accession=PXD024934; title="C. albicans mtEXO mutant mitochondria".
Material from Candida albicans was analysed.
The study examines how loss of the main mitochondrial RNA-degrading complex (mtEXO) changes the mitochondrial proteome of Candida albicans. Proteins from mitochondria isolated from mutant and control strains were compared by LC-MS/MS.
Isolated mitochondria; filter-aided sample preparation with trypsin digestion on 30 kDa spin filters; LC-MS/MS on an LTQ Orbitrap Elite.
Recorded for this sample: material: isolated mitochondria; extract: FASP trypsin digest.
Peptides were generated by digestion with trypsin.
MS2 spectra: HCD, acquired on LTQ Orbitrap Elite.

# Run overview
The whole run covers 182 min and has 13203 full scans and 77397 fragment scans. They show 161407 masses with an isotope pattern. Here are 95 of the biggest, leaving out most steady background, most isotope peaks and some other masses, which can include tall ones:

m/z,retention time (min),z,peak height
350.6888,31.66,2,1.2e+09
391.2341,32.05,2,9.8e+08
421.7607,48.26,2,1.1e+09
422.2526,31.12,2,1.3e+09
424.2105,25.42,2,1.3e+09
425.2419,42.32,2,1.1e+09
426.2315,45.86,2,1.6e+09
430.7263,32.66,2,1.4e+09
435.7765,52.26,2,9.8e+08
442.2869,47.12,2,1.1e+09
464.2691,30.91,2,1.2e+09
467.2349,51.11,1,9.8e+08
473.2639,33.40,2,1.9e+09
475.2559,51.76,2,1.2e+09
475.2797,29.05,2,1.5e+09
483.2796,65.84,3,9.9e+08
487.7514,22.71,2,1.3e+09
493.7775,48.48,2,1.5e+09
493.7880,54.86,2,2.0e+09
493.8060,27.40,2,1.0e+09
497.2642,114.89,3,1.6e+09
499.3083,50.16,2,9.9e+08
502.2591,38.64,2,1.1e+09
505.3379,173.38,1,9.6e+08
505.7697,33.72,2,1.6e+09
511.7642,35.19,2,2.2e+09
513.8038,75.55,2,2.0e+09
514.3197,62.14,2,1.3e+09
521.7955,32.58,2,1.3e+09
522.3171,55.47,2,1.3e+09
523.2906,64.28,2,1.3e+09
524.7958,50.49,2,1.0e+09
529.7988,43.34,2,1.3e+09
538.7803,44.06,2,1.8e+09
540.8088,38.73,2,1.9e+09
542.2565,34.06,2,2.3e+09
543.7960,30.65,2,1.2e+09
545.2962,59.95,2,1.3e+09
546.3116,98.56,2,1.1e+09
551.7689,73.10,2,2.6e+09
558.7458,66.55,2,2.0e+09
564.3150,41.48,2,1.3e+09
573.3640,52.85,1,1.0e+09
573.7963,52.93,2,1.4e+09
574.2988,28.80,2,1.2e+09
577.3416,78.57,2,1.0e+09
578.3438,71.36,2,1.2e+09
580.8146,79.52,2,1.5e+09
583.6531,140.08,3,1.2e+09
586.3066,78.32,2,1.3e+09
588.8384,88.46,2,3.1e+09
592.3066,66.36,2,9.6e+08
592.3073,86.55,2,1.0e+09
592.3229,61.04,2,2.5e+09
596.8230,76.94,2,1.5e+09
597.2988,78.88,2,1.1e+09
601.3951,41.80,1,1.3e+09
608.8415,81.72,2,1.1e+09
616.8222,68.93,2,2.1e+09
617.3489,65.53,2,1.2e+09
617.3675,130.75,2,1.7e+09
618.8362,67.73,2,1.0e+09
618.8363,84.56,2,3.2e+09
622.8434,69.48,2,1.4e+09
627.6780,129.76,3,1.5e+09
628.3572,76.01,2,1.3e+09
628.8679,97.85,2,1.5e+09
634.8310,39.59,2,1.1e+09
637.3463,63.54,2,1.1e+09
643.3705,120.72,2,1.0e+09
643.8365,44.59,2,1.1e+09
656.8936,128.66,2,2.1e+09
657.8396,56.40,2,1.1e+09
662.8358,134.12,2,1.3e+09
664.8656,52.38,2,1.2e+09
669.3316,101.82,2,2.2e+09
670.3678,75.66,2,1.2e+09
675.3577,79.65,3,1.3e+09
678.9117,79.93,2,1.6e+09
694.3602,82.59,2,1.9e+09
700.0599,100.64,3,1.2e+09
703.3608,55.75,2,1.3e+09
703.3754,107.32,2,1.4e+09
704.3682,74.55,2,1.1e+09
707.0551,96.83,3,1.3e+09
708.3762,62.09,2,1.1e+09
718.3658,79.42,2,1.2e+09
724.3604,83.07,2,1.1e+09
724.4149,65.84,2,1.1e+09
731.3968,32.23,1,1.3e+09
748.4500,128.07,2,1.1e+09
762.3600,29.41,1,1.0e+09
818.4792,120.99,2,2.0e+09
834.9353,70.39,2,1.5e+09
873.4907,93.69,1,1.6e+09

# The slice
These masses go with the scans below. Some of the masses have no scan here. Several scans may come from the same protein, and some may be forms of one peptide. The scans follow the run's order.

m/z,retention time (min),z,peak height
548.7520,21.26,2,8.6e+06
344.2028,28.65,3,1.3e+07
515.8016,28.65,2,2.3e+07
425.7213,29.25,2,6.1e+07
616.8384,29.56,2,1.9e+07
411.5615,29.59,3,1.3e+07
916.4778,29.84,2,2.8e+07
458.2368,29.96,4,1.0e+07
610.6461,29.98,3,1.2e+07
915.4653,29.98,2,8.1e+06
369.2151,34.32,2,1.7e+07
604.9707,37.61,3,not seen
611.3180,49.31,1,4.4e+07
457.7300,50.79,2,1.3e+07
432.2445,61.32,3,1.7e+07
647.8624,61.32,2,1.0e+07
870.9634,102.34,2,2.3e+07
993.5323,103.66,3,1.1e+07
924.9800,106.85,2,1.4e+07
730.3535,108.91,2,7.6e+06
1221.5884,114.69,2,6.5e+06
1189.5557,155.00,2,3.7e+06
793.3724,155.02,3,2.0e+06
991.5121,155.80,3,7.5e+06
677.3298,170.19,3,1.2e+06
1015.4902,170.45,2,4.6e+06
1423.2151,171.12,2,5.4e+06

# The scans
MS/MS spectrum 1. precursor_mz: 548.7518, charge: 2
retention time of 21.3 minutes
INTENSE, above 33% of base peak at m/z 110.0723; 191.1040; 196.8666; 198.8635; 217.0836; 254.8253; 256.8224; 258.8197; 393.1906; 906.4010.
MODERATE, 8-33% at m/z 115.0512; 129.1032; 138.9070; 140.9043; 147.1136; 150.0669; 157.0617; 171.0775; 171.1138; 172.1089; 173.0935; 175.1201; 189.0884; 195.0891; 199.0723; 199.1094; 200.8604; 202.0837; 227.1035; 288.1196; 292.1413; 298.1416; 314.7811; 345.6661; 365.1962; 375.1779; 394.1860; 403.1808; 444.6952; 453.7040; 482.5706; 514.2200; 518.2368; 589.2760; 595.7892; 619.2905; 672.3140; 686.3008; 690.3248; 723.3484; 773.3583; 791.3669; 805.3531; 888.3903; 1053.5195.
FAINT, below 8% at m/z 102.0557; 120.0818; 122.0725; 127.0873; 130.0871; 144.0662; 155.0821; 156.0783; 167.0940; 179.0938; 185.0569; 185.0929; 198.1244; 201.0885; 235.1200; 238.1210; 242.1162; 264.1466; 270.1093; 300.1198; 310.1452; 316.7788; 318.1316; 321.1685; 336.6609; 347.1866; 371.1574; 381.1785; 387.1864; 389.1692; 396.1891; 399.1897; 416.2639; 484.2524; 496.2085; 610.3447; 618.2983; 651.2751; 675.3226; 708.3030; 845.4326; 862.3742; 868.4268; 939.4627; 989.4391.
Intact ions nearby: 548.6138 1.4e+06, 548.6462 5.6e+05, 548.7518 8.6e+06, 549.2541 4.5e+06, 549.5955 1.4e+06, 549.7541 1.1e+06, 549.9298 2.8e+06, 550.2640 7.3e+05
Fragment annotation:
- y2, 191.1040
- b2, 199.1094
- b4, 393.1906
- b6, 619.2905
- b6 2+, 310.1452
- b7, 690.3248
- b7 2+, 345.6661
- b8, 791.3669
- b8 2+, 396.1891
- b9, 906.4010
- b9 2+, 453.7040
- y2-H2O, 173.0935
- y3-H2O, 288.1196
- y4-H2O, 389.1692
- y7-H2O, 686.3008
- b3-H2O, 238.1210
- b4-H2O, 375.1779
- b7-H2O, 672.3140
- b7-H2O 2+, 336.6609
- b8-H2O, 773.3583
- b8-H2O 2+, 387.1864
- b9-H2O, 888.3903
- b9-H2O 2+, 444.6952
- b10-H2O, 989.4391
- a2, 171.1138
- a4, 365.1962
- internal PGH, 292.1413
- internal PEA, 298.1416
- internal TDT-H2O, 300.1198
- internal TDT, 318.1316
- internal PEAT, 399.1897
- internal PEATD, 514.2200
- internal PGHPE, 518.2368
- internal PGHPEA, 589.2760
- immonium E, 102.0557
- immonium H, 110.0723
Candidate peptides:
* TPGHPEATDTA (99%)
Protein: Transketolase 1 (TKT1, O94039)

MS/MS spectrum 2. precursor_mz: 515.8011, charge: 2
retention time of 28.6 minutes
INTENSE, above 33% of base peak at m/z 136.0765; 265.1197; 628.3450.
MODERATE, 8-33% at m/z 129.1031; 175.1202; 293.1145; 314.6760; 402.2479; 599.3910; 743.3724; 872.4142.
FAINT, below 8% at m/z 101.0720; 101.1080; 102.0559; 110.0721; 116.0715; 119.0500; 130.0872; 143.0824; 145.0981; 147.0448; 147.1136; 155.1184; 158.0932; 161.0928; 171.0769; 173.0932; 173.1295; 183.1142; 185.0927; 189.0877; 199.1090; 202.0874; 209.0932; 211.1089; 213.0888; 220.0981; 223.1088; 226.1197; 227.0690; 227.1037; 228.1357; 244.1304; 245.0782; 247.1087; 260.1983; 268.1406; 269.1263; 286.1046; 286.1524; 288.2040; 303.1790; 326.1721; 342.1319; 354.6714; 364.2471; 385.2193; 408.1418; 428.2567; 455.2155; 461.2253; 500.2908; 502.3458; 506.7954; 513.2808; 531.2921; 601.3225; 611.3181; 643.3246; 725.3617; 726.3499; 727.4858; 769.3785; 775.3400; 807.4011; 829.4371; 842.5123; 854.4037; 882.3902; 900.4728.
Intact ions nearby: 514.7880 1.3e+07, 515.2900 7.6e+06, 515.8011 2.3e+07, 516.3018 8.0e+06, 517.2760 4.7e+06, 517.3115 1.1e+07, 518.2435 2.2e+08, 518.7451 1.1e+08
Fragment annotation:
- y1, 175.1202
- y2, 288.2040
- y5, 599.3910
- y6, 727.4858
- y6 2+, 364.2471
- y7, 842.5123
- b2, 189.0877
- y1-NH3, 158.0932
- b2-H2O, 171.0769
- b3-H2O, 286.1046
- a2, 161.0928
- prec-H2O 2+, 506.7954
- immonium K, 101.1080
Candidate peptides:
* STDKPTLIR (90%)
Protein: Transketolase 1 (TKT1, O94039)

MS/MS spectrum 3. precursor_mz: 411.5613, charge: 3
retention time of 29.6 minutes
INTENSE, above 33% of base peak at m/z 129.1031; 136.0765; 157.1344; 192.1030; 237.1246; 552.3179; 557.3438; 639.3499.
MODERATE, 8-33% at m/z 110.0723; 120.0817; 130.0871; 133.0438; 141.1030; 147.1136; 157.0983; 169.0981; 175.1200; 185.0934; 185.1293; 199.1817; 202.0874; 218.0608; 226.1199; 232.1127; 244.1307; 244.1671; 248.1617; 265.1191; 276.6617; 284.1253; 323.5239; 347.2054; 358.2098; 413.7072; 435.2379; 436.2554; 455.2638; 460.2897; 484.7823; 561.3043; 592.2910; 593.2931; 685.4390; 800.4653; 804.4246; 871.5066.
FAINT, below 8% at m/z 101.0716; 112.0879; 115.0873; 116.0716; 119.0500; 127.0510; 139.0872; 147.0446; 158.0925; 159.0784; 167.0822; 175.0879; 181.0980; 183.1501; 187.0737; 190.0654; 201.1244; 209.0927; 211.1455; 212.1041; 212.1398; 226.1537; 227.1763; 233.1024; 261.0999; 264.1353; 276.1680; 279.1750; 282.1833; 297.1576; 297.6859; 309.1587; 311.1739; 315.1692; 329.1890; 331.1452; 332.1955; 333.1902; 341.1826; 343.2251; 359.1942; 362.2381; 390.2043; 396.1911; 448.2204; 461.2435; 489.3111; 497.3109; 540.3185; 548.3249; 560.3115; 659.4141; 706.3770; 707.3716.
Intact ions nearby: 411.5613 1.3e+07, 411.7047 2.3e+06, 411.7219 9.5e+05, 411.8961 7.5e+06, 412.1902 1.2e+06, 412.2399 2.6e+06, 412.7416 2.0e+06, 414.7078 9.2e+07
Fragment annotation:
- y1, 175.1200
- y2, 276.1680
- y3, 347.2054
- y4, 460.2897
- y5, 557.3438
- y5 2+, 279.1750
- y6, 685.4390
- y6 2+, 343.2251
- y7, 800.4653
- y8, 871.5066
- y8 2+, 436.2554
- y9 2+, 484.7823
- y9 3+, 323.5239
- b2, 265.1191
- y1-NH3, 158.0925
- y5-NH3, 540.3185
- a2, 237.1246
- internal PLA, 282.1833
- internal PAD, 284.1253
- internal ADK, 315.1692
- internal DKP, 341.1826
- immonium R-NH3, 112.0879
- immonium Y, 136.0765
Candidate peptides:
* YTPADKPLATR (99%)
Protein: Transketolase 1 (TKT1, O94039)
Likely interfering peptide: ALSPPNPK [z=2] - y1 147.1136, b2 185.1293, y2 244.1671, y3 358.2098, y4 455.2638, y5 552.3179, y6 639.3499

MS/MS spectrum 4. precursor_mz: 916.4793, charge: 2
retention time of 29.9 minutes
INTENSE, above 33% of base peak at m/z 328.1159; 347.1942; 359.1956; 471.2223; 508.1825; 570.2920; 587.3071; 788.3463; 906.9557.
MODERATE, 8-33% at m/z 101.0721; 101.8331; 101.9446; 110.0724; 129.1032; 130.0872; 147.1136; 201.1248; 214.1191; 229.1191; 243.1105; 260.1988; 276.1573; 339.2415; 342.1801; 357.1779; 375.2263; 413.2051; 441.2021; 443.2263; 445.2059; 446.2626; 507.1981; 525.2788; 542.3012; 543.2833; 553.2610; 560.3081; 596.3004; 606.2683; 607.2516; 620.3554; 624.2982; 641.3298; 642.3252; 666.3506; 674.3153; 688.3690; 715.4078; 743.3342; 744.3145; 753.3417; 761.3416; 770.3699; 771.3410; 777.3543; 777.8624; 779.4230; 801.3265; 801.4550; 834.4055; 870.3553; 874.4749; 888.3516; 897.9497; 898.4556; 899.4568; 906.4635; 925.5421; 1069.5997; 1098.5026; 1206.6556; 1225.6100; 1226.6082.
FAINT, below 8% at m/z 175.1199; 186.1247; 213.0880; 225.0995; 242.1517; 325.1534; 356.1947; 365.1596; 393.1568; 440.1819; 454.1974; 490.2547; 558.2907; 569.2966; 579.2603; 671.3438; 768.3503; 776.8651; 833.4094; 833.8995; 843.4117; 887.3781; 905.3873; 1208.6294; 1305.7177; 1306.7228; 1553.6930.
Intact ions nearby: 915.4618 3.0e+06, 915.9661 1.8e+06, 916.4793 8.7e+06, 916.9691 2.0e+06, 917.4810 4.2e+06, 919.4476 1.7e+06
Fragment annotation:
- y1, 147.1136
- y2, 260.1988
- y3, 375.2263
- y4, 490.2547
- y5, 587.3071
- y6, 715.4078
- y8, 925.5421
- y10, 1069.5997
- y11, 1206.6556
- y12, 1305.7177
- b7, 761.3416
- b9, 905.3873
- y1-H2O, 129.1032
- y1-NH3, 130.0872
- y5-H2O, 569.2966
- b4-NH3, 393.1568
- b5-H2O, 507.1981
- b5-NH3, 508.1825
- b6-H2O, 606.2683
- b6-NH3, 607.2516
- b7-H2O, 743.3342
- b7-NH3, 744.3145
- b8-NH3, 801.3265
- b9-H2O, 887.3781
- b11-NH3, 1098.5026
- b12-H2O, 1225.6100
- b12-NH3, 1226.6082
- b15-H2O 2+, 776.8651
- b15-NH3 2+, 777.3543
- b16-H2O 2+, 833.4094
- b16-NH3 2+, 833.8995
- a1, 101.0721
- prec-H2O 2+, 906.4635
- prec-NH3 2+, 906.9557
- internal PDD, 328.1159
- internal PLK, 339.2415
- internal PDDI, 441.2021
- internal PLKPDD, 666.3506
- immonium H, 110.0724
- b15-NH3 2+ isotope, 777.8624
- b16-NH3 2+ isotope, 834.4055
- y12 isotope, 1306.7228
Candidate peptides:
* QGSHDVHGSPLKPDDIK isolated at M+2 (90%)
Protein: Transketolase 1 (TKT1, O94039)

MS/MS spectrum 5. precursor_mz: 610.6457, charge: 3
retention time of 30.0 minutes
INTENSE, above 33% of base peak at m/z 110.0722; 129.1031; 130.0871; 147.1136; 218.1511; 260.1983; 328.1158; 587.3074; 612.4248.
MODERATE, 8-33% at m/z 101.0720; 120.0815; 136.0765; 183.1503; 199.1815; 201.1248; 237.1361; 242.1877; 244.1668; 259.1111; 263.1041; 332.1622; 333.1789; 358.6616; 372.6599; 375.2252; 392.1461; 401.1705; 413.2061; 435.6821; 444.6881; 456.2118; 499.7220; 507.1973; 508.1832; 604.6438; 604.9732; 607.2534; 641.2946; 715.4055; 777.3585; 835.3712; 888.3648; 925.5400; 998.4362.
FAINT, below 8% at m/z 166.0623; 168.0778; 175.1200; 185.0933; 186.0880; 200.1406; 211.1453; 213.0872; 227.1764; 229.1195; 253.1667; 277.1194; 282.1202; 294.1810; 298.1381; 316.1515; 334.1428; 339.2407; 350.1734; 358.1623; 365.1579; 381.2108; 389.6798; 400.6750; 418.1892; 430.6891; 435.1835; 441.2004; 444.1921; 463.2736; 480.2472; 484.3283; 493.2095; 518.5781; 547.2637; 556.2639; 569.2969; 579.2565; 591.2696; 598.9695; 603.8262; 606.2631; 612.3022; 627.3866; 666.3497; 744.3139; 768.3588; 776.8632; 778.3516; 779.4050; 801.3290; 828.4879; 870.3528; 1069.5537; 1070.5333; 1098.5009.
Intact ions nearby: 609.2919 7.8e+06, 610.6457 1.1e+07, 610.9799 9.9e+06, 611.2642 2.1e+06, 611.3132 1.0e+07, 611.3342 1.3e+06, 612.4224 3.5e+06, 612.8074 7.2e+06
Fragment annotation:
- y1, 147.1136
- y2, 260.1983
- y3, 375.2252
- y5, 587.3074
- y6, 715.4055
- y7, 828.4879
- y8, 925.5400
- y8 2+, 463.2736
- y11 2+, 603.8262
- y14 2+, 779.4050
- b2, 186.0880
- b5 2+, 263.1041
- y1-H2O, 129.1031
- y1-NH3, 130.0871
- y2-H2O, 242.1877
- y5-H2O, 569.2969
- b2-H2O, 168.0778
- b5-H2O, 507.1973
- b5-NH3, 508.1832
- b6-H2O, 606.2631
- b6-NH3, 607.2534
- b7-NH3, 744.3139
- b7-NH3 2+, 372.6599
- b8-NH3, 801.3290
- b8-H2O 2+, 400.6750
- b8-NH3 2+, 401.1705
- b9-NH3, 888.3648
- b9-H2O 2+, 444.1921
- b9-NH3 2+, 444.6881
- b10-NH3 2+, 493.2095
- b11-NH3, 1098.5009
- b15-H2O 2+, 776.8632
- b15-NH3 2+, 777.3585
- a1, 101.0720
- prec-H2O 3+, 604.6438
- prec-NH3 3+, 604.9732
- internal PL-CO, 183.1503
- internal SP, 185.0933
- internal DI-CO, 201.1248
- internal PL, 211.1453
- internal PD, 213.0872
- internal DI, 229.1195
- internal VH, 237.1361
- internal GSH, 282.1202
- internal PDD, 328.1158
- internal PLK, 339.2407
- internal PDDI, 441.2004
- internal KPDD, 456.2118
- internal PLKPDD, 666.3497
- immonium H, 110.0722
Candidate peptides:
* QGSHDVHGSPLKPDDIK (99%)
Protein: Transketolase 1 (TKT1, O94039)

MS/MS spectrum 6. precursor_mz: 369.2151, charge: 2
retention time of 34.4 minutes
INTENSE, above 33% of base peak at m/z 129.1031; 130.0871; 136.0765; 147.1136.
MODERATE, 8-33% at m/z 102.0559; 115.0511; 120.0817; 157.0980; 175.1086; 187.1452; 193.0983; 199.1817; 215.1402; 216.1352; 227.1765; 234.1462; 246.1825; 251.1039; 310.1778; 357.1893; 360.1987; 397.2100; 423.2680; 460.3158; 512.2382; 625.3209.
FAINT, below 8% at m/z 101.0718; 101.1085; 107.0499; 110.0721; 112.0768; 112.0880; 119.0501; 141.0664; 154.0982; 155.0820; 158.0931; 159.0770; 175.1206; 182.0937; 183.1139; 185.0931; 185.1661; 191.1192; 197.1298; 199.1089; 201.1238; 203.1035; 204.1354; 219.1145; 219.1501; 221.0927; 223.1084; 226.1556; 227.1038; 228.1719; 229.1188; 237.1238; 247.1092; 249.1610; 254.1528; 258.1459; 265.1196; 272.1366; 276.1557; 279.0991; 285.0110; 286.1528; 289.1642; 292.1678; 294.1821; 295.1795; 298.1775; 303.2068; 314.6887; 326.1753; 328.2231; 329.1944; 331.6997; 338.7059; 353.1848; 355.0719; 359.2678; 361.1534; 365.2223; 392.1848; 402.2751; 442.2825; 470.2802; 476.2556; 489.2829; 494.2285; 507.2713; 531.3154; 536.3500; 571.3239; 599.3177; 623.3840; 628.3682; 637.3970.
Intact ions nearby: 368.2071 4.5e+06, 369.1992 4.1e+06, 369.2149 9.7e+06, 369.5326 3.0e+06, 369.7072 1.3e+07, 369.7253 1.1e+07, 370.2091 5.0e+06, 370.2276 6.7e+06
Fragment annotation:
- y1, 147.1136
- y2, 246.1825
- y3, 359.2678
- y4, 460.3158
- y5, 623.3840
- b2, 115.0511
- y1-H2O, 129.1031
- y1-NH3, 130.0871
- y2-H2O, 228.1719
- y6-H2O 2+, 331.6997
- b4-H2O, 361.1534
- immonium K, 101.1085
- immonium Y, 136.0765
Candidate peptides:
* GGYTLVK (99%)
Protein: Transketolase 1 (TKT1, O94039)

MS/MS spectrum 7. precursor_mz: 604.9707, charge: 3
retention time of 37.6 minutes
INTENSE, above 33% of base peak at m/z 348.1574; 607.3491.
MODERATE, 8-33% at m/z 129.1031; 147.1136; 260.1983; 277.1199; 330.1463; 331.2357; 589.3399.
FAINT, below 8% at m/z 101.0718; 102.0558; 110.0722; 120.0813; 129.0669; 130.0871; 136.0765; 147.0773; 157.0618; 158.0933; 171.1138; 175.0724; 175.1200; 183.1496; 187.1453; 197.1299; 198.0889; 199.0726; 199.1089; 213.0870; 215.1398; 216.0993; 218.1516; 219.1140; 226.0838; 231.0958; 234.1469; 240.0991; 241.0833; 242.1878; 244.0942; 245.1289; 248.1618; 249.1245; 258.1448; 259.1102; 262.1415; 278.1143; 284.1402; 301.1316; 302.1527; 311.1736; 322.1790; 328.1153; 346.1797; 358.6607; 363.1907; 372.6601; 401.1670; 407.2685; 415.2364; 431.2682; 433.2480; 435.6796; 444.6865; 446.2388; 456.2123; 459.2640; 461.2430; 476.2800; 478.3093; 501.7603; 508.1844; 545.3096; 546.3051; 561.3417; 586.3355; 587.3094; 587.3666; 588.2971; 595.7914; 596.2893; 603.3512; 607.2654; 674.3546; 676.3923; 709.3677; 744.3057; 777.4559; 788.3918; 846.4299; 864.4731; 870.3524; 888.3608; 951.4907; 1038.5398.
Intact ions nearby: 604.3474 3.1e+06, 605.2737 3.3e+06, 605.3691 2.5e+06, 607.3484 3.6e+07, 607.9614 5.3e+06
Compared with scan 5, the neutral mass is about 17.03 Da lighter. Shared peaks include scan 5's y1, y2 and y5.
Fragment annotation:
- y1, 147.1136
- y2, 260.1983
- y5, 587.3094
- b5, 508.1844
- b7, 744.3057
- b7 2+, 372.6601
- b8 2+, 401.1670
- b9, 888.3608
- b9 2+, 444.6865
- y1-H2O, 129.1031
- y1-NH3, 130.0871
- y2-H2O, 242.1878
- b9-H2O, 870.3524
- b9-H2O 2+, 435.6796
- immonium Q, 101.0718
- immonium H, 110.0722
Candidate peptides:
* [Gln->pyro-Glu]-QGSHDVHGSPLKPDDIK (90%)
Protein: Transketolase 1 (TKT1, O94039)

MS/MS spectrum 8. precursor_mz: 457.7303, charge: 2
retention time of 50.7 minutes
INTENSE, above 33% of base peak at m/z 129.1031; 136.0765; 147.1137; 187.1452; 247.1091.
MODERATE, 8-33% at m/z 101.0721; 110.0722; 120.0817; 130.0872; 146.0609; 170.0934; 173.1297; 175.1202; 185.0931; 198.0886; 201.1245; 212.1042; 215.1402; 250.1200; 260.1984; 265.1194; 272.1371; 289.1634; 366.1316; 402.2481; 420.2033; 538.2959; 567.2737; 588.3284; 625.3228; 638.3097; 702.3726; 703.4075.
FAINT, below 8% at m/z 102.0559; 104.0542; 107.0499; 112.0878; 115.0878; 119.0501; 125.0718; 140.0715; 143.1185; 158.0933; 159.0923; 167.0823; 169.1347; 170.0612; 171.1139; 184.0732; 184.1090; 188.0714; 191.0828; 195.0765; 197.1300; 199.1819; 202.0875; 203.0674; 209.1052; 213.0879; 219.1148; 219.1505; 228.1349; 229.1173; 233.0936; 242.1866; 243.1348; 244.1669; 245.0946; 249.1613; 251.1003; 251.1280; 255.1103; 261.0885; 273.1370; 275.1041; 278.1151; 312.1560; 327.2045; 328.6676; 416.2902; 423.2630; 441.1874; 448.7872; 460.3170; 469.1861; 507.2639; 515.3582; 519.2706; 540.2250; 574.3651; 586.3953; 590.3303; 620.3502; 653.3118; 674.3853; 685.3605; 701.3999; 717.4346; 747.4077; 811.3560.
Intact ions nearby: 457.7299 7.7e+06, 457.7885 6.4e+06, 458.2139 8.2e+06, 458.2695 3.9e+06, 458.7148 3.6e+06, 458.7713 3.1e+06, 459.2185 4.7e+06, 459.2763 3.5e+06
Fragment annotation:
- y1, 175.1202
- y2, 289.1634
- y3, 402.2481
- y4, 588.3284
- y5, 702.3726
- b2, 213.0879
- y1-NH3, 158.0933
- y2-NH3, 272.1371
- b2-H2O, 195.0765
- a2, 185.0931
- immonium R-NH3, 112.0878
- immonium W, 159.0923
Candidate peptides:
* DPNWINR (90%)
Protein: Transketolase 1 (TKT1, O94039)

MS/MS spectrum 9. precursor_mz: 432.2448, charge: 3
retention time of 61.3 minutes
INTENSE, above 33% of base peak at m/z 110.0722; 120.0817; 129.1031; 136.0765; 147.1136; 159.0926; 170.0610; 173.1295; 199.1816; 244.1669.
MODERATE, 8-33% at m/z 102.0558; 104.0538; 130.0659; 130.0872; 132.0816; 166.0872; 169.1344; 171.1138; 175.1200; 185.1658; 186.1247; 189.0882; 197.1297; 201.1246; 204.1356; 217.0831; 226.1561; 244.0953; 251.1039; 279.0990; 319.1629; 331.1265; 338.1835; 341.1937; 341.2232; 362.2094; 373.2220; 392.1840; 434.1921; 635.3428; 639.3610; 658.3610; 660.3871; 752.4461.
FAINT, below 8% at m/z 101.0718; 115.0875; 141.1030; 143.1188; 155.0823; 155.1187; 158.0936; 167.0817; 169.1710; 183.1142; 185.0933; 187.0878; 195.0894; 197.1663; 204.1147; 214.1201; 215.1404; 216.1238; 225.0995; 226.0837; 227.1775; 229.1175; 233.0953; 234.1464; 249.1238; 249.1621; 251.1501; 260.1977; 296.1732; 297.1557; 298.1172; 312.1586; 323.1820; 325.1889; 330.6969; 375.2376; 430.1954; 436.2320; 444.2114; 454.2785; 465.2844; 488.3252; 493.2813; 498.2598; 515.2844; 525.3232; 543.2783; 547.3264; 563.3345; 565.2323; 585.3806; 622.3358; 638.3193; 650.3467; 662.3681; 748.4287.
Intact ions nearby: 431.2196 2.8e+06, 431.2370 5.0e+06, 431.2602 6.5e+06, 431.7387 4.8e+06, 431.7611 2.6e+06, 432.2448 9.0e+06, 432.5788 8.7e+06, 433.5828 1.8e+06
Fragment annotation:
- y1, 147.1136
- y2, 204.1356
- y3, 341.1937
- y4, 454.2785
- y6, 639.3610
- y7, 752.4461
- b2, 201.1246
- b4, 444.2114
- b5, 543.2783
- y1-H2O, 129.1031
- y1-NH3, 130.0872
- y2-H2O, 186.1247
- y3-H2O, 323.1820
- y6-NH3, 622.3358
- b2-H2O, 183.1142
- b3-H2O, 312.1586
- a2, 173.1295
- a5, 515.2844
- internal SEN, 331.1265
- internal SENV, 430.1954
- internal NALH, 436.2320
- immonium E, 102.0558
- immonium H, 110.0722
Candidate peptides:
* LSENVINALHGK (99%)
Protein: Transketolase 1 (TKT1, O94039)

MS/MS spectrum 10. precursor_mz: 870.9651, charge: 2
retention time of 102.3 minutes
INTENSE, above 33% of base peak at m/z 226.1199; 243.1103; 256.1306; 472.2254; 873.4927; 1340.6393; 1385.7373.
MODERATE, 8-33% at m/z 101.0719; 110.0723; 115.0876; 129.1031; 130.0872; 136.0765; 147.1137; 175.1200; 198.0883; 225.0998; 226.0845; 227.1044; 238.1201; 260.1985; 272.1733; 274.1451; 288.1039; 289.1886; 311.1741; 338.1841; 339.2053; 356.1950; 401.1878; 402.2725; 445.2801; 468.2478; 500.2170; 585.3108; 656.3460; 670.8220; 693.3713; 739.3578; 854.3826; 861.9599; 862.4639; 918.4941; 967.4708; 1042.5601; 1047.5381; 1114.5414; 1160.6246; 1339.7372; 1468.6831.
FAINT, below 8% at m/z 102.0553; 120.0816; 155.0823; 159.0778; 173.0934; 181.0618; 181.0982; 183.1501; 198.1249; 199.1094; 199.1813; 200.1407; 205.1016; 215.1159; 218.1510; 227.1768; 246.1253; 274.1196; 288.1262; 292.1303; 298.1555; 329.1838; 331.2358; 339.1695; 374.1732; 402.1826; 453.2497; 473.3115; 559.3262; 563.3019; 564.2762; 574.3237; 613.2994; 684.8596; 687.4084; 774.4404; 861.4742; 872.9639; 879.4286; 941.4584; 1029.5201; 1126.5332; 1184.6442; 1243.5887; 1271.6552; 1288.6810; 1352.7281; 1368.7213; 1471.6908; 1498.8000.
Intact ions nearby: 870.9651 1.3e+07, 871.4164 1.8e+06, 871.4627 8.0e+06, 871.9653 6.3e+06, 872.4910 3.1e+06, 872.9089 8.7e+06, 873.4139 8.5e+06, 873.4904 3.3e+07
Fragment annotation:
- y1, 147.1137
- y2, 260.1985
- y3, 331.2358
- y4, 445.2801
- y5, 574.3237
- y6, 687.4084
- y7, 774.4404
- y8, 861.4742
- y9, 918.4941
- y10, 1047.5381
- y11, 1160.6246
- y12, 1288.6810
- y13, 1385.7373
- y13 2+, 693.3713
- b2, 243.1103
- b3, 356.1950
- b4, 453.2497
- y1-H2O, 129.1031
- y1-NH3, 130.0872
- y10-H2O, 1029.5201
- y12-NH3, 1271.6552
- y13-NH3, 1368.7213
- y13-NH3 2+, 684.8596
- b2-H2O, 225.0998
- b2-NH3, 226.0845
- b3-H2O, 338.1841
- b3-NH3, 339.1695
- b5-H2O, 563.3019
- b5-NH3, 564.2762
- a1, 101.0719
- a2, 215.1159
- prec-H2O 2+, 861.9599
- internal LPQ, 339.2053
- internal PQLE, 468.2478
- immonium E, 102.0553
- prec-H2O 2+ isotope, 862.4639
Candidate peptides:
* QNLPQLEGSSIENALK (99%)
Protein: Transketolase 1 (TKT1, O94039)

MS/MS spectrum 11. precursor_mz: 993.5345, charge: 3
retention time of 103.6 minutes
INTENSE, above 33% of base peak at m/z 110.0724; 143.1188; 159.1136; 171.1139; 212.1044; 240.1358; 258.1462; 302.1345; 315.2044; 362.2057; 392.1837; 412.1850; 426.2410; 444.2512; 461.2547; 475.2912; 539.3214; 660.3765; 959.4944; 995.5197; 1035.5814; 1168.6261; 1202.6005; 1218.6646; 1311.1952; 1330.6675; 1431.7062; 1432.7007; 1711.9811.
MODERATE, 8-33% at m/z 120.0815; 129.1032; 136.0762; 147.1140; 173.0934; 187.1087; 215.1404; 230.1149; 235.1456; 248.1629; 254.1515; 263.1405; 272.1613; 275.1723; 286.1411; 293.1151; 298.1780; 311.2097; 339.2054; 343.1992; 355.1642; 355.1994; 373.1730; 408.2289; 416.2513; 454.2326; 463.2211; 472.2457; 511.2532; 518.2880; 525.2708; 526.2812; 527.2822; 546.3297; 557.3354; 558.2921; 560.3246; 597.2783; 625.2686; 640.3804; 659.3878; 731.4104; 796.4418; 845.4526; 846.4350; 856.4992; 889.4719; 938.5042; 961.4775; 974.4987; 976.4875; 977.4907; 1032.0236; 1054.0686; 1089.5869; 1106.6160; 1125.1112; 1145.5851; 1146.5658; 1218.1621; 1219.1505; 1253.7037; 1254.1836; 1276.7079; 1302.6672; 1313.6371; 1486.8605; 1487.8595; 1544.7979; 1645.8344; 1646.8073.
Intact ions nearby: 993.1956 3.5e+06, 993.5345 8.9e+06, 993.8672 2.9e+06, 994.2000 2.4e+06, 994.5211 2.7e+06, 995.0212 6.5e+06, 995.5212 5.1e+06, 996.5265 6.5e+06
Fragment annotation:
- y1, 147.1140
- y2, 275.1723
- y3, 461.2547
- y4, 560.3246
- y5, 659.3878
- y6, 796.4418
- y9, 1035.5814
- y9 2+, 518.2880
- y10, 1106.6160
- y12, 1276.7079
- y14, 1486.8605
- y17, 1711.9811
- y17 2+, 856.4992
- y21 2+, 1054.0686
- y22 2+, 1089.5869
- y23 2+, 1125.1112
- y24 2+, 1168.6261
- y25 2+, 1218.1621
- y27 2+, 1311.1952
- b2, 171.1139
- b3, 258.1462
- b5, 472.2457
- y1-H2O, 129.1032
- y27-NH3 2+, 1302.6672
- b3-H2O, 240.1358
- b4-H2O, 339.2054
- b5-H2O, 454.2326
- b6-H2O, 525.2708
- a2, 143.1188
- a5, 444.2512
- internal SAA-H2O, 212.1044
- internal SAA, 230.1149
- internal VDA, 286.1411
- internal SVD, 302.1345
- internal SVDA, 373.1730
- immonium H, 110.0724
- y25 2+ isotope, 1218.6646
- y14 isotope, 1487.8595
Candidate peptides:
* GLSVDAVSAANSGHPGAPLGLAPAAHVVWQK isolated at M+1 (99%)
Protein: Transketolase 1 (TKT1, O94039)

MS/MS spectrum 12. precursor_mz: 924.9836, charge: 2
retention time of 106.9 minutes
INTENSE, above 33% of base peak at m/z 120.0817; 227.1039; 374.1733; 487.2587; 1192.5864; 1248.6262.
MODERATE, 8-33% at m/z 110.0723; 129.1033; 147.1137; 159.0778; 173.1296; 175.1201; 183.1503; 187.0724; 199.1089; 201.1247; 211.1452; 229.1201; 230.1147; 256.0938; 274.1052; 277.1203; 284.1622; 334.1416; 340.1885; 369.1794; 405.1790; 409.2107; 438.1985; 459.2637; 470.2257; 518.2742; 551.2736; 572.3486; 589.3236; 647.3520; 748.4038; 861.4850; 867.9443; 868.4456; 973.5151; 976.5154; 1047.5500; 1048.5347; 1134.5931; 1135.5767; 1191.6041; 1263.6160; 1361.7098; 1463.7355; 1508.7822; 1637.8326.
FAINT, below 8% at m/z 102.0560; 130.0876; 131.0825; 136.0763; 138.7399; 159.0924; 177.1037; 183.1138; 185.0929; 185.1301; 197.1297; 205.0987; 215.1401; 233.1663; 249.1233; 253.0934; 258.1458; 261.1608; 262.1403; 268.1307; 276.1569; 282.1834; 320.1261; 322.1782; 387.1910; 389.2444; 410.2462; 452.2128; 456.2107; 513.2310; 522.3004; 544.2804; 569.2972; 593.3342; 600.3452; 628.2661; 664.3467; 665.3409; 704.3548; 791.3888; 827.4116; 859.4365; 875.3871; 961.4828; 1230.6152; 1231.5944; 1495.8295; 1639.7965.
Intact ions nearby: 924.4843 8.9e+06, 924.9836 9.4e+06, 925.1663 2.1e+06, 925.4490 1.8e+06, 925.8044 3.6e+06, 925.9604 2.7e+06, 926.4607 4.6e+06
Fragment annotation:
- y1, 175.1201
- y6, 647.3520
- y7, 748.4038
- y8, 861.4850
- y9, 976.5154
- y10, 1047.5500
- y11, 1134.5931
- y12, 1191.6041
- y13, 1248.6262
- y14, 1361.7098
- y15, 1508.7822
- y16, 1637.8326
- y17 2+, 867.9443
- b2, 211.1452
- b3, 340.1885
- b4, 487.2587
- b5, 600.3452
- y13-H2O, 1230.6152
- y13-NH3, 1231.5944
- y17-NH3 2+, 859.4365
- b3-H2O, 322.1782
- a2, 183.1503
- a4, 459.2637
- a5, 572.3486
- internal SAD-H2O, 256.0938
- internal SAD, 274.1052
- internal PEF, 374.1733
- internal SADL, 387.1910
- internal PEFIG, 544.2804
- immonium E, 102.0560
- immonium F, 120.0817
- y17 2+ isotope, 868.4456
Candidate peptides:
* IPEFIGGSADLTGSNLTR isolated at M+1 (99%)
Protein: Transketolase 1 (TKT1, O94039)

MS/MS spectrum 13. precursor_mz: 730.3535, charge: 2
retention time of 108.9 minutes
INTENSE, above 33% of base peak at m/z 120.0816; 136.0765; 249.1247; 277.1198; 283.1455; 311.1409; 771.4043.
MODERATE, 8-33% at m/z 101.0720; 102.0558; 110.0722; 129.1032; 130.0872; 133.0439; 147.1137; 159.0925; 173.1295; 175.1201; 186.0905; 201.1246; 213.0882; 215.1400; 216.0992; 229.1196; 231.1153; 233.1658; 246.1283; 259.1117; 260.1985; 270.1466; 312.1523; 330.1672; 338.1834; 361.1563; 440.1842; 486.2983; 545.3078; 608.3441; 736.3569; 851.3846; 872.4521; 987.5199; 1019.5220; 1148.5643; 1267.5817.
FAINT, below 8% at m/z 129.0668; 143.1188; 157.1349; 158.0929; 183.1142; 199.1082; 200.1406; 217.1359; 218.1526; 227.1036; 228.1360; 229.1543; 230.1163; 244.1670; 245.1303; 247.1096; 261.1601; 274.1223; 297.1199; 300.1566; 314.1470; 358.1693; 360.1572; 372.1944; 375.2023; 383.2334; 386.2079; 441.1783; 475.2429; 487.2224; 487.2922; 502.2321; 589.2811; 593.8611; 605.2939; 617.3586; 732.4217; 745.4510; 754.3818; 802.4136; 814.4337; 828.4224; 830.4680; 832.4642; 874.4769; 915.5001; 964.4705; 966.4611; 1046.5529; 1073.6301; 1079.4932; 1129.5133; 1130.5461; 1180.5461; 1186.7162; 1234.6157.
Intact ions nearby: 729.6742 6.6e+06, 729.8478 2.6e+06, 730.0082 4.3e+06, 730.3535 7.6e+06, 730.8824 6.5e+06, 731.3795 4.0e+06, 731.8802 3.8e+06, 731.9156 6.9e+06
Fragment annotation:
- y1, 175.1201
- y3, 375.2023
- y5, 545.3078
- y7, 771.4043
- y7 2+, 386.2079
- y8, 872.4521
- y9, 1019.5220
- y10, 1148.5643
- b2, 311.1409
- b3, 440.1842
- y1-NH3, 158.0929
- y7-NH3, 754.3818
- y10-H2O, 1130.5461
- a2, 283.1455
- internal EGI, 300.1566
- immonium E, 102.0558
- immonium F, 120.0816
- immonium Y, 136.0765
Candidate peptides:
* YFEFTPEGIAER isolated at M+1 (99%)
Protein: Transketolase 1 (TKT1, O94039)

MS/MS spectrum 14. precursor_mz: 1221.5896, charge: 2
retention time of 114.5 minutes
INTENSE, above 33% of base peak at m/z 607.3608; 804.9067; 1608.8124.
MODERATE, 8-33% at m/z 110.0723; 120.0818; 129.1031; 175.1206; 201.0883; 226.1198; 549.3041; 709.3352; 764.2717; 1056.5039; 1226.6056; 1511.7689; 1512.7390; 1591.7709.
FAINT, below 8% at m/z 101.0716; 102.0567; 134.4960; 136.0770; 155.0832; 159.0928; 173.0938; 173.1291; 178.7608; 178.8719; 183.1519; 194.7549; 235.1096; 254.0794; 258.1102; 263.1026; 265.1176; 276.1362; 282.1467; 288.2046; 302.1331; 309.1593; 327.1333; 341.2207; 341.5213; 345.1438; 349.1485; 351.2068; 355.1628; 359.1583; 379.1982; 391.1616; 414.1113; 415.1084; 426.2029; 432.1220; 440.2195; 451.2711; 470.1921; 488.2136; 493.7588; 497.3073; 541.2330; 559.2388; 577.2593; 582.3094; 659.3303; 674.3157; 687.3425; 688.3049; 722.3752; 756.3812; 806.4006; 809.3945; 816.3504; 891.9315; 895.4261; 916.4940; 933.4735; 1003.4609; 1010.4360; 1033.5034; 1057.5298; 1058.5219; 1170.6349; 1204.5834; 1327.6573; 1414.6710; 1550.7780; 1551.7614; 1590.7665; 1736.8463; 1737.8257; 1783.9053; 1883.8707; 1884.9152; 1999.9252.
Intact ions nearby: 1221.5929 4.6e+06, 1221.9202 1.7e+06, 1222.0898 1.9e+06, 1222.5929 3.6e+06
Fragment annotation:
- y1, 175.1206
- y2, 288.2046
- y3, 451.2711
- y5, 607.3608
- y6, 722.3752
- y9, 1056.5039
- y11, 1226.6056
- y12, 1327.6573
- y13, 1414.6710
- y14, 1511.7689
- y14 2+, 756.3812
- y15, 1608.8124
- y15 2+, 804.9067
- y16, 1736.8463
- b2, 201.0883
- b3, 258.1102
- b4, 345.1438
- b6, 559.2388
- y15-H2O, 1590.7665
- y15-NH3, 1591.7709
- y17-H2O 2+, 933.4735
- b4-H2O, 327.1333
- b5-H2O, 426.2029
- b6-H2O, 541.2330
- b7-H2O, 688.3049
- b8-H2O, 816.3504
- a2, 173.0938
- internal QP, 226.1198
- internal DF-CO, 235.1096
- internal DF, 263.1026
- internal FQ, 276.1362
- internal PPS, 282.1467
- internal GSVD, 359.1583
- internal DFQ, 391.1616
- internal PPSTG, 440.2195
- internal DFQP, 488.2136
- immonium Q, 101.0716
- immonium E, 102.0567
- immonium F, 120.0818
- immonium Y, 136.0770
Candidate peptides:
* AEGSVDFQPPSTGLGNYDGVYIR (99%)
Protein: Transketolase 1 (TKT1, O94039)

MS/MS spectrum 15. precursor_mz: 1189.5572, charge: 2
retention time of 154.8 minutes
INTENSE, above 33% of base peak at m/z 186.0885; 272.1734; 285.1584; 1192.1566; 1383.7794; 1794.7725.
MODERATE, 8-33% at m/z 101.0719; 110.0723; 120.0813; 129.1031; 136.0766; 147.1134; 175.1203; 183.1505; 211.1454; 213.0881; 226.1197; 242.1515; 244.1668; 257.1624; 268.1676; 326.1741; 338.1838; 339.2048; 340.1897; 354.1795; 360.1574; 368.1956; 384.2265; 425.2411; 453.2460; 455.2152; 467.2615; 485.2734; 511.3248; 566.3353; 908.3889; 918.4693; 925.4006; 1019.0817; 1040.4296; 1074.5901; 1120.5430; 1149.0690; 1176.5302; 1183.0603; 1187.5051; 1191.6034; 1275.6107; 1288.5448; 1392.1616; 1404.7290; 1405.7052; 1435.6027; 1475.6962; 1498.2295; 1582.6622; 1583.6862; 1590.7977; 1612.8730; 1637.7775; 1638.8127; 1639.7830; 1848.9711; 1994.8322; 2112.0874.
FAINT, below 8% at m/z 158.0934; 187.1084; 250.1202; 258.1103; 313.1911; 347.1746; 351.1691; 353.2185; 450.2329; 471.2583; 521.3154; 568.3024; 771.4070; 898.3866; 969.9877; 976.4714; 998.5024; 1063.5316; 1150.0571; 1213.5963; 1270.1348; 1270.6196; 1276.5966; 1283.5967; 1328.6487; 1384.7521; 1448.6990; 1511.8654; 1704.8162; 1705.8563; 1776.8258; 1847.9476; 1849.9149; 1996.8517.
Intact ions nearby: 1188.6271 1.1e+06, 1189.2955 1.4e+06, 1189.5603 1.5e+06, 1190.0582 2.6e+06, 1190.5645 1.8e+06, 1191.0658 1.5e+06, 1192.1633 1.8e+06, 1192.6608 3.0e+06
Fragment annotation:
- y1, 175.1203
- y2, 338.1838
- y7, 925.4006
- y8, 1040.4296
- y9, 1187.5051
- y10, 1288.5448
- y11, 1435.6027
- y12, 1582.6622
- y14, 1794.7725
- b2, 186.0885
- b3, 285.1584
- b4, 384.2265
- b5, 471.2583
- b11, 1191.6034
- y7-NH3, 908.3889
- b5-H2O, 453.2460
- b6-H2O, 566.3353
- a2, 158.0934
- a3, 257.1624
- internal NVV, 313.1911
- internal LPD, 326.1741
- internal PDF, 360.1574
- immonium Q, 101.0719
- immonium F, 120.0813
- immonium Y, 136.0766
Candidate peptides:
* ANVVSLPDFFTFDQQSDEYR (99%)
Protein: Transketolase 1 (TKT1, O94039)

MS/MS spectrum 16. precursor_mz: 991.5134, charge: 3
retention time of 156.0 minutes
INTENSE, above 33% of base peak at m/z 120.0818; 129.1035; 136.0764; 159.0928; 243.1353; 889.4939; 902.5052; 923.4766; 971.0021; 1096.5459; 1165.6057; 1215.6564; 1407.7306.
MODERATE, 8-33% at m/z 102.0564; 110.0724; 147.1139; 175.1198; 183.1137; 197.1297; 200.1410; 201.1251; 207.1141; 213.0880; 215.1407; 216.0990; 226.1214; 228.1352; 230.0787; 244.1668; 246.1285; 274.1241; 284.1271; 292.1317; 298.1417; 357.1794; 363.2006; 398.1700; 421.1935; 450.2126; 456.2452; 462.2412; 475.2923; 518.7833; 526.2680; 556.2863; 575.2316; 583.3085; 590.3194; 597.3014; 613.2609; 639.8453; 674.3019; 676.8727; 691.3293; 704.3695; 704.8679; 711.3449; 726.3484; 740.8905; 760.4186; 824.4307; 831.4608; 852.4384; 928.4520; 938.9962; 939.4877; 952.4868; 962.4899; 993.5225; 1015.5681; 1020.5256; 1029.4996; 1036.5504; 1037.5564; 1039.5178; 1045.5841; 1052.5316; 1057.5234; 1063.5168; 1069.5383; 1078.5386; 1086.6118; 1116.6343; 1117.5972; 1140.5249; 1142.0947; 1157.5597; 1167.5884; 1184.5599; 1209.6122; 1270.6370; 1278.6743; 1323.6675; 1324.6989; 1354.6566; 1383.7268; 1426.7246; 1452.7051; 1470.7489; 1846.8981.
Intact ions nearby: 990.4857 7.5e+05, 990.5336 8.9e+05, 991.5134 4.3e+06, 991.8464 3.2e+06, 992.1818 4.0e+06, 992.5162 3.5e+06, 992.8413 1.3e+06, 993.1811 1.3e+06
Fragment annotation:
- y1, 147.1139
- y4, 475.2923
- y5, 590.3194
- y7, 760.4186
- y8, 831.4608
- y9, 902.5052
- y10, 1015.5681
- y11, 1086.6118
- y12, 1215.6564
- y19 2+, 971.0021
- y20 2+, 1020.5256
- b3, 292.1317
- b6, 691.3293
- y1-H2O, 129.1035
- y19-NH3 2+, 962.4899
- b3-H2O, 274.1241
- b5-NH3, 575.2316
- b6-NH3, 674.3019
- a2, 207.1141
- internal PDA, 284.1271
- internal NIE, 357.1794
- internal PDAN, 398.1700
- internal NVLE, 456.2452
- internal PDANTN, 613.2609
- immonium E, 102.0564
- immonium Y, 136.0764
- immonium W, 159.0928
Candidate peptides:
* AYGWNVLEVPDANTNIEAIAAAVDEAKK (90%)
Protein: Transketolase 1 (TKT1, O94039)

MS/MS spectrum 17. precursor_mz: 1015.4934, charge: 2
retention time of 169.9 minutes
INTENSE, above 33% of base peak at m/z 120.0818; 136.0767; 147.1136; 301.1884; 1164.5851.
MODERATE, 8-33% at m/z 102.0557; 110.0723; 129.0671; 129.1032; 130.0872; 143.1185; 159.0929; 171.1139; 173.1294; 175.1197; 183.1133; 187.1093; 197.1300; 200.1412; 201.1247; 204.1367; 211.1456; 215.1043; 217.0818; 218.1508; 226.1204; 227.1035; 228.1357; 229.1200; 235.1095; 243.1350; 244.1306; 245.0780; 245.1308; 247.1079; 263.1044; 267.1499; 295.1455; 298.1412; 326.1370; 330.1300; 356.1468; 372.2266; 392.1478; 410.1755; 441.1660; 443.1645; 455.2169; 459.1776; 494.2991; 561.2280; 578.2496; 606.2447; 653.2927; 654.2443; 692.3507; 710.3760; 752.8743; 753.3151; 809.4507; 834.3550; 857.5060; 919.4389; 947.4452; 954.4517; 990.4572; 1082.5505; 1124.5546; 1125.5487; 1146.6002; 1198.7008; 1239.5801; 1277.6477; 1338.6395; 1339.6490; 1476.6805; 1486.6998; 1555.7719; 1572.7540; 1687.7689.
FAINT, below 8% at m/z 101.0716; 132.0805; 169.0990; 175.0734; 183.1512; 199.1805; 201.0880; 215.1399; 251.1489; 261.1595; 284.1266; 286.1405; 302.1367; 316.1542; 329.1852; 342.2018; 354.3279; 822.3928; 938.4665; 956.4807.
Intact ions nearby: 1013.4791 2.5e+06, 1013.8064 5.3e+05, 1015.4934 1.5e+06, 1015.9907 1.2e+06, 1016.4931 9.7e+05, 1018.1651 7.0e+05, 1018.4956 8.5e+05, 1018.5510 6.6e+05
Fragment annotation:
- y1, 147.1136
- y2, 218.1508
- y4, 494.2991
- y6, 710.3760
- y7, 809.4507
- y10, 1164.5851
- b2, 245.0780
- b4, 459.1776
- b5, 606.2447
- b6, 753.3151
- y1-H2O, 129.1032
- y1-NH3, 130.0872
- y2-H2O, 200.1412
- y2-NH3, 201.1247
- b3-H2O, 326.1370
- b4-H2O, 441.1660
- a1, 102.0557
- a2, 217.0818
- a3, 316.1542
- a5, 578.2496
- internal DVD, 330.1300
- internal PEE, 356.1468
- internal DFF, 410.1755
- internal PEEV, 455.2169
- immonium F, 120.0818
- immonium Y, 136.0767
Candidate peptides:
* EDVDFFIPEEVSEYLAK (99%)
Protein: Transketolase 1 (TKT1, O94039)

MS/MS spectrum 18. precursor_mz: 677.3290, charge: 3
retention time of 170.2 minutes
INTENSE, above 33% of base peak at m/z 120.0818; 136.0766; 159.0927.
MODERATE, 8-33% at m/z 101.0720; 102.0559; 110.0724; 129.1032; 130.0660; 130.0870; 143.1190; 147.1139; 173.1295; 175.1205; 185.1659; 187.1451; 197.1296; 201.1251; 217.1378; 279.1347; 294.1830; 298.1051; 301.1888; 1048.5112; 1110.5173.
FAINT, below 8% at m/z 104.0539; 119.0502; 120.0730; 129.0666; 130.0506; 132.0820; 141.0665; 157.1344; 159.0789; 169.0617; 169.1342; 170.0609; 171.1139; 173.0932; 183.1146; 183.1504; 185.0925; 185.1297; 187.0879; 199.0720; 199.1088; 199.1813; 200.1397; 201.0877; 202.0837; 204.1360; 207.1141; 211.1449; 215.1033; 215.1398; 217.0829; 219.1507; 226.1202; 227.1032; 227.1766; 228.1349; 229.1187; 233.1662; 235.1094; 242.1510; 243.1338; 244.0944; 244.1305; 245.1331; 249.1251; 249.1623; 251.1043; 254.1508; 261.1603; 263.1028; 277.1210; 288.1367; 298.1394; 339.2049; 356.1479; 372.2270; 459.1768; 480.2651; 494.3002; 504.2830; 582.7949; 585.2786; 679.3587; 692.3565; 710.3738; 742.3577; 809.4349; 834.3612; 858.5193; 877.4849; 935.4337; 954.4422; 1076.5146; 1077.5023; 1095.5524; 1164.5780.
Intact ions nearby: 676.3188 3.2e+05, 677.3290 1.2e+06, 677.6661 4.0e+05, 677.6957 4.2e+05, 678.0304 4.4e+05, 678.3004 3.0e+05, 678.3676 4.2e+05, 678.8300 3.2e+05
Same neutral mass as scan 17, in a different charge state and at about the same time. Recurring here: that scan's b4, y1, y4, y6, y7 and y10.
Fragment annotation:
- y1, 147.1139
- y4, 494.3002
- y6, 710.3738
- y7, 809.4349
- y10, 1164.5780
- y10 2+, 582.7949
- b4, 459.1768
- y1-H2O, 129.1032
- y1-NH3, 130.0870
- y2-H2O, 200.1397
- y2-NH3, 201.1251
- y6-H2O, 692.3565
- a1, 102.0559
- a2, 217.0829
- internal PEE, 356.1479
- immonium F, 120.0818
- immonium Y, 136.0766
Candidate peptides:
* EDVDFFIPEEVSEYLAK (90%)
Protein: Transketolase 1 (TKT1, O94039)

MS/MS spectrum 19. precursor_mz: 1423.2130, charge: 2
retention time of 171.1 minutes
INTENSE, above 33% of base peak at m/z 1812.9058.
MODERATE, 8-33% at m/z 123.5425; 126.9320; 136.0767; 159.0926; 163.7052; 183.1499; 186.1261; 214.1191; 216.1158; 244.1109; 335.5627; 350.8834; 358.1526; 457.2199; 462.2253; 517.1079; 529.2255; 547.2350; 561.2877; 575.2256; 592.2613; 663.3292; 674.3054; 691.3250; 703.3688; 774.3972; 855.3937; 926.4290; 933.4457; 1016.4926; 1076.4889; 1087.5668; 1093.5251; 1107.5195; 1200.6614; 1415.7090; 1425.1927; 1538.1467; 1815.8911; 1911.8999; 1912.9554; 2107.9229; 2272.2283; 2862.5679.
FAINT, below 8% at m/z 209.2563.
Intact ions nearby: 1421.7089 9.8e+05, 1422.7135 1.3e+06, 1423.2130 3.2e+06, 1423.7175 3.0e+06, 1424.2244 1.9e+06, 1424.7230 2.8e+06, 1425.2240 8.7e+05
Fragment annotation:
- y4, 462.2253
- y5, 561.2877
- y7, 703.3688
- y8, 774.3972
- y11, 1087.5668
- y12, 1200.6614
- y18, 1812.9058
- b5, 592.2613
- b6, 691.3250
- b8, 933.4457
- b5-NH3, 575.2256
- b6-NH3, 674.3054
- a6, 663.3292
- internal NV-CO, 186.1261
- internal NV, 214.1191
- internal GW-CO, 216.1158
- internal GW, 244.1109
- internal GWN, 358.1526
- internal GWNV, 457.2199
- immonium Y, 136.0767
- immonium W, 159.0926
Candidate peptides:
* AYGWNVLEVPDANTNIEAIAAAVDEAK isolated at M+1 (90%)
Protein: Transketolase 1 (TKT1, O94039)

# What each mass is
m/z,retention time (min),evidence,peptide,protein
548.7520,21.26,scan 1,TPGHPEATDTA,TKT1
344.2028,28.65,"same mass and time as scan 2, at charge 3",STDKPTLIR,TKT1
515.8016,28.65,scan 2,STDKPTLIR,TKT1
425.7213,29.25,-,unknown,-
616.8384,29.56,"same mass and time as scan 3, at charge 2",YTPADKPLATR,TKT1
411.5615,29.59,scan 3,YTPADKPLATR,TKT1
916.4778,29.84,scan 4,QGSHDVHGSPLKPDDIK isolated at M+2,TKT1
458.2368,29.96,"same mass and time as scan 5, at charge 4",QGSHDVHGSPLKPDDIK,TKT1
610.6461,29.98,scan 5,QGSHDVHGSPLKPDDIK,TKT1
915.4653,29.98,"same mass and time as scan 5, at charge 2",QGSHDVHGSPLKPDDIK,TKT1
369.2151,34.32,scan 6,GGYTLVK,TKT1
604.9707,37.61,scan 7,[Gln->pyro-Glu]-QGSHDVHGSPLKPDDIK,TKT1
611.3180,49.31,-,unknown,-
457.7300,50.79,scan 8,DPNWINR,TKT1
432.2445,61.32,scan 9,LSENVINALHGK,TKT1
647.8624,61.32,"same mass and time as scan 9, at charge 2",LSENVINALHGK,TKT1
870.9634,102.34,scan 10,QNLPQLEGSSIENALK,TKT1
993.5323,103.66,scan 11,GLSVDAVSAANSGHPGAPLGLAPAAHVVWQK isolated at M+1,TKT1
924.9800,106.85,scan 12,IPEFIGGSADLTGSNLTR isolated at M+1,TKT1
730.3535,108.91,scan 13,YFEFTPEGIAER isolated at M+1,TKT1
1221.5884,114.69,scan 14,AEGSVDFQPPSTGLGNYDGVYIR,TKT1
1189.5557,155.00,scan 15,ANVVSLPDFFTFDQQSDEYR,TKT1
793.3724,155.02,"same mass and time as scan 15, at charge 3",ANVVSLPDFFTFDQQSDEYR,TKT1
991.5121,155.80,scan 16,AYGWNVLEVPDANTNIEAIAAAVDEAKK,TKT1
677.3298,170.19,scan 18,EDVDFFIPEEVSEYLAK,TKT1
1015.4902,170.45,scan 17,EDVDFFIPEEVSEYLAK,TKT1
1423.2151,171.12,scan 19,AYGWNVLEVPDANTNIEAIAAAVDEAK isolated at M+1,TKT1

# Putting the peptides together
- Scans 1, 2, 3, 4, 5, 6, 7, 8, 9, 10, 11, 12, 13, 14, 15, 16, 17, 18 and 19: 16 peptides of Transketolase 1 (TKT1, O94039). These scans cover residues 14-44, 51-57, 97-107, 207-243, 255-271, 281-297, 346-356, 358-410, 526-548, 580-599 and 645-656 of its 677 residues.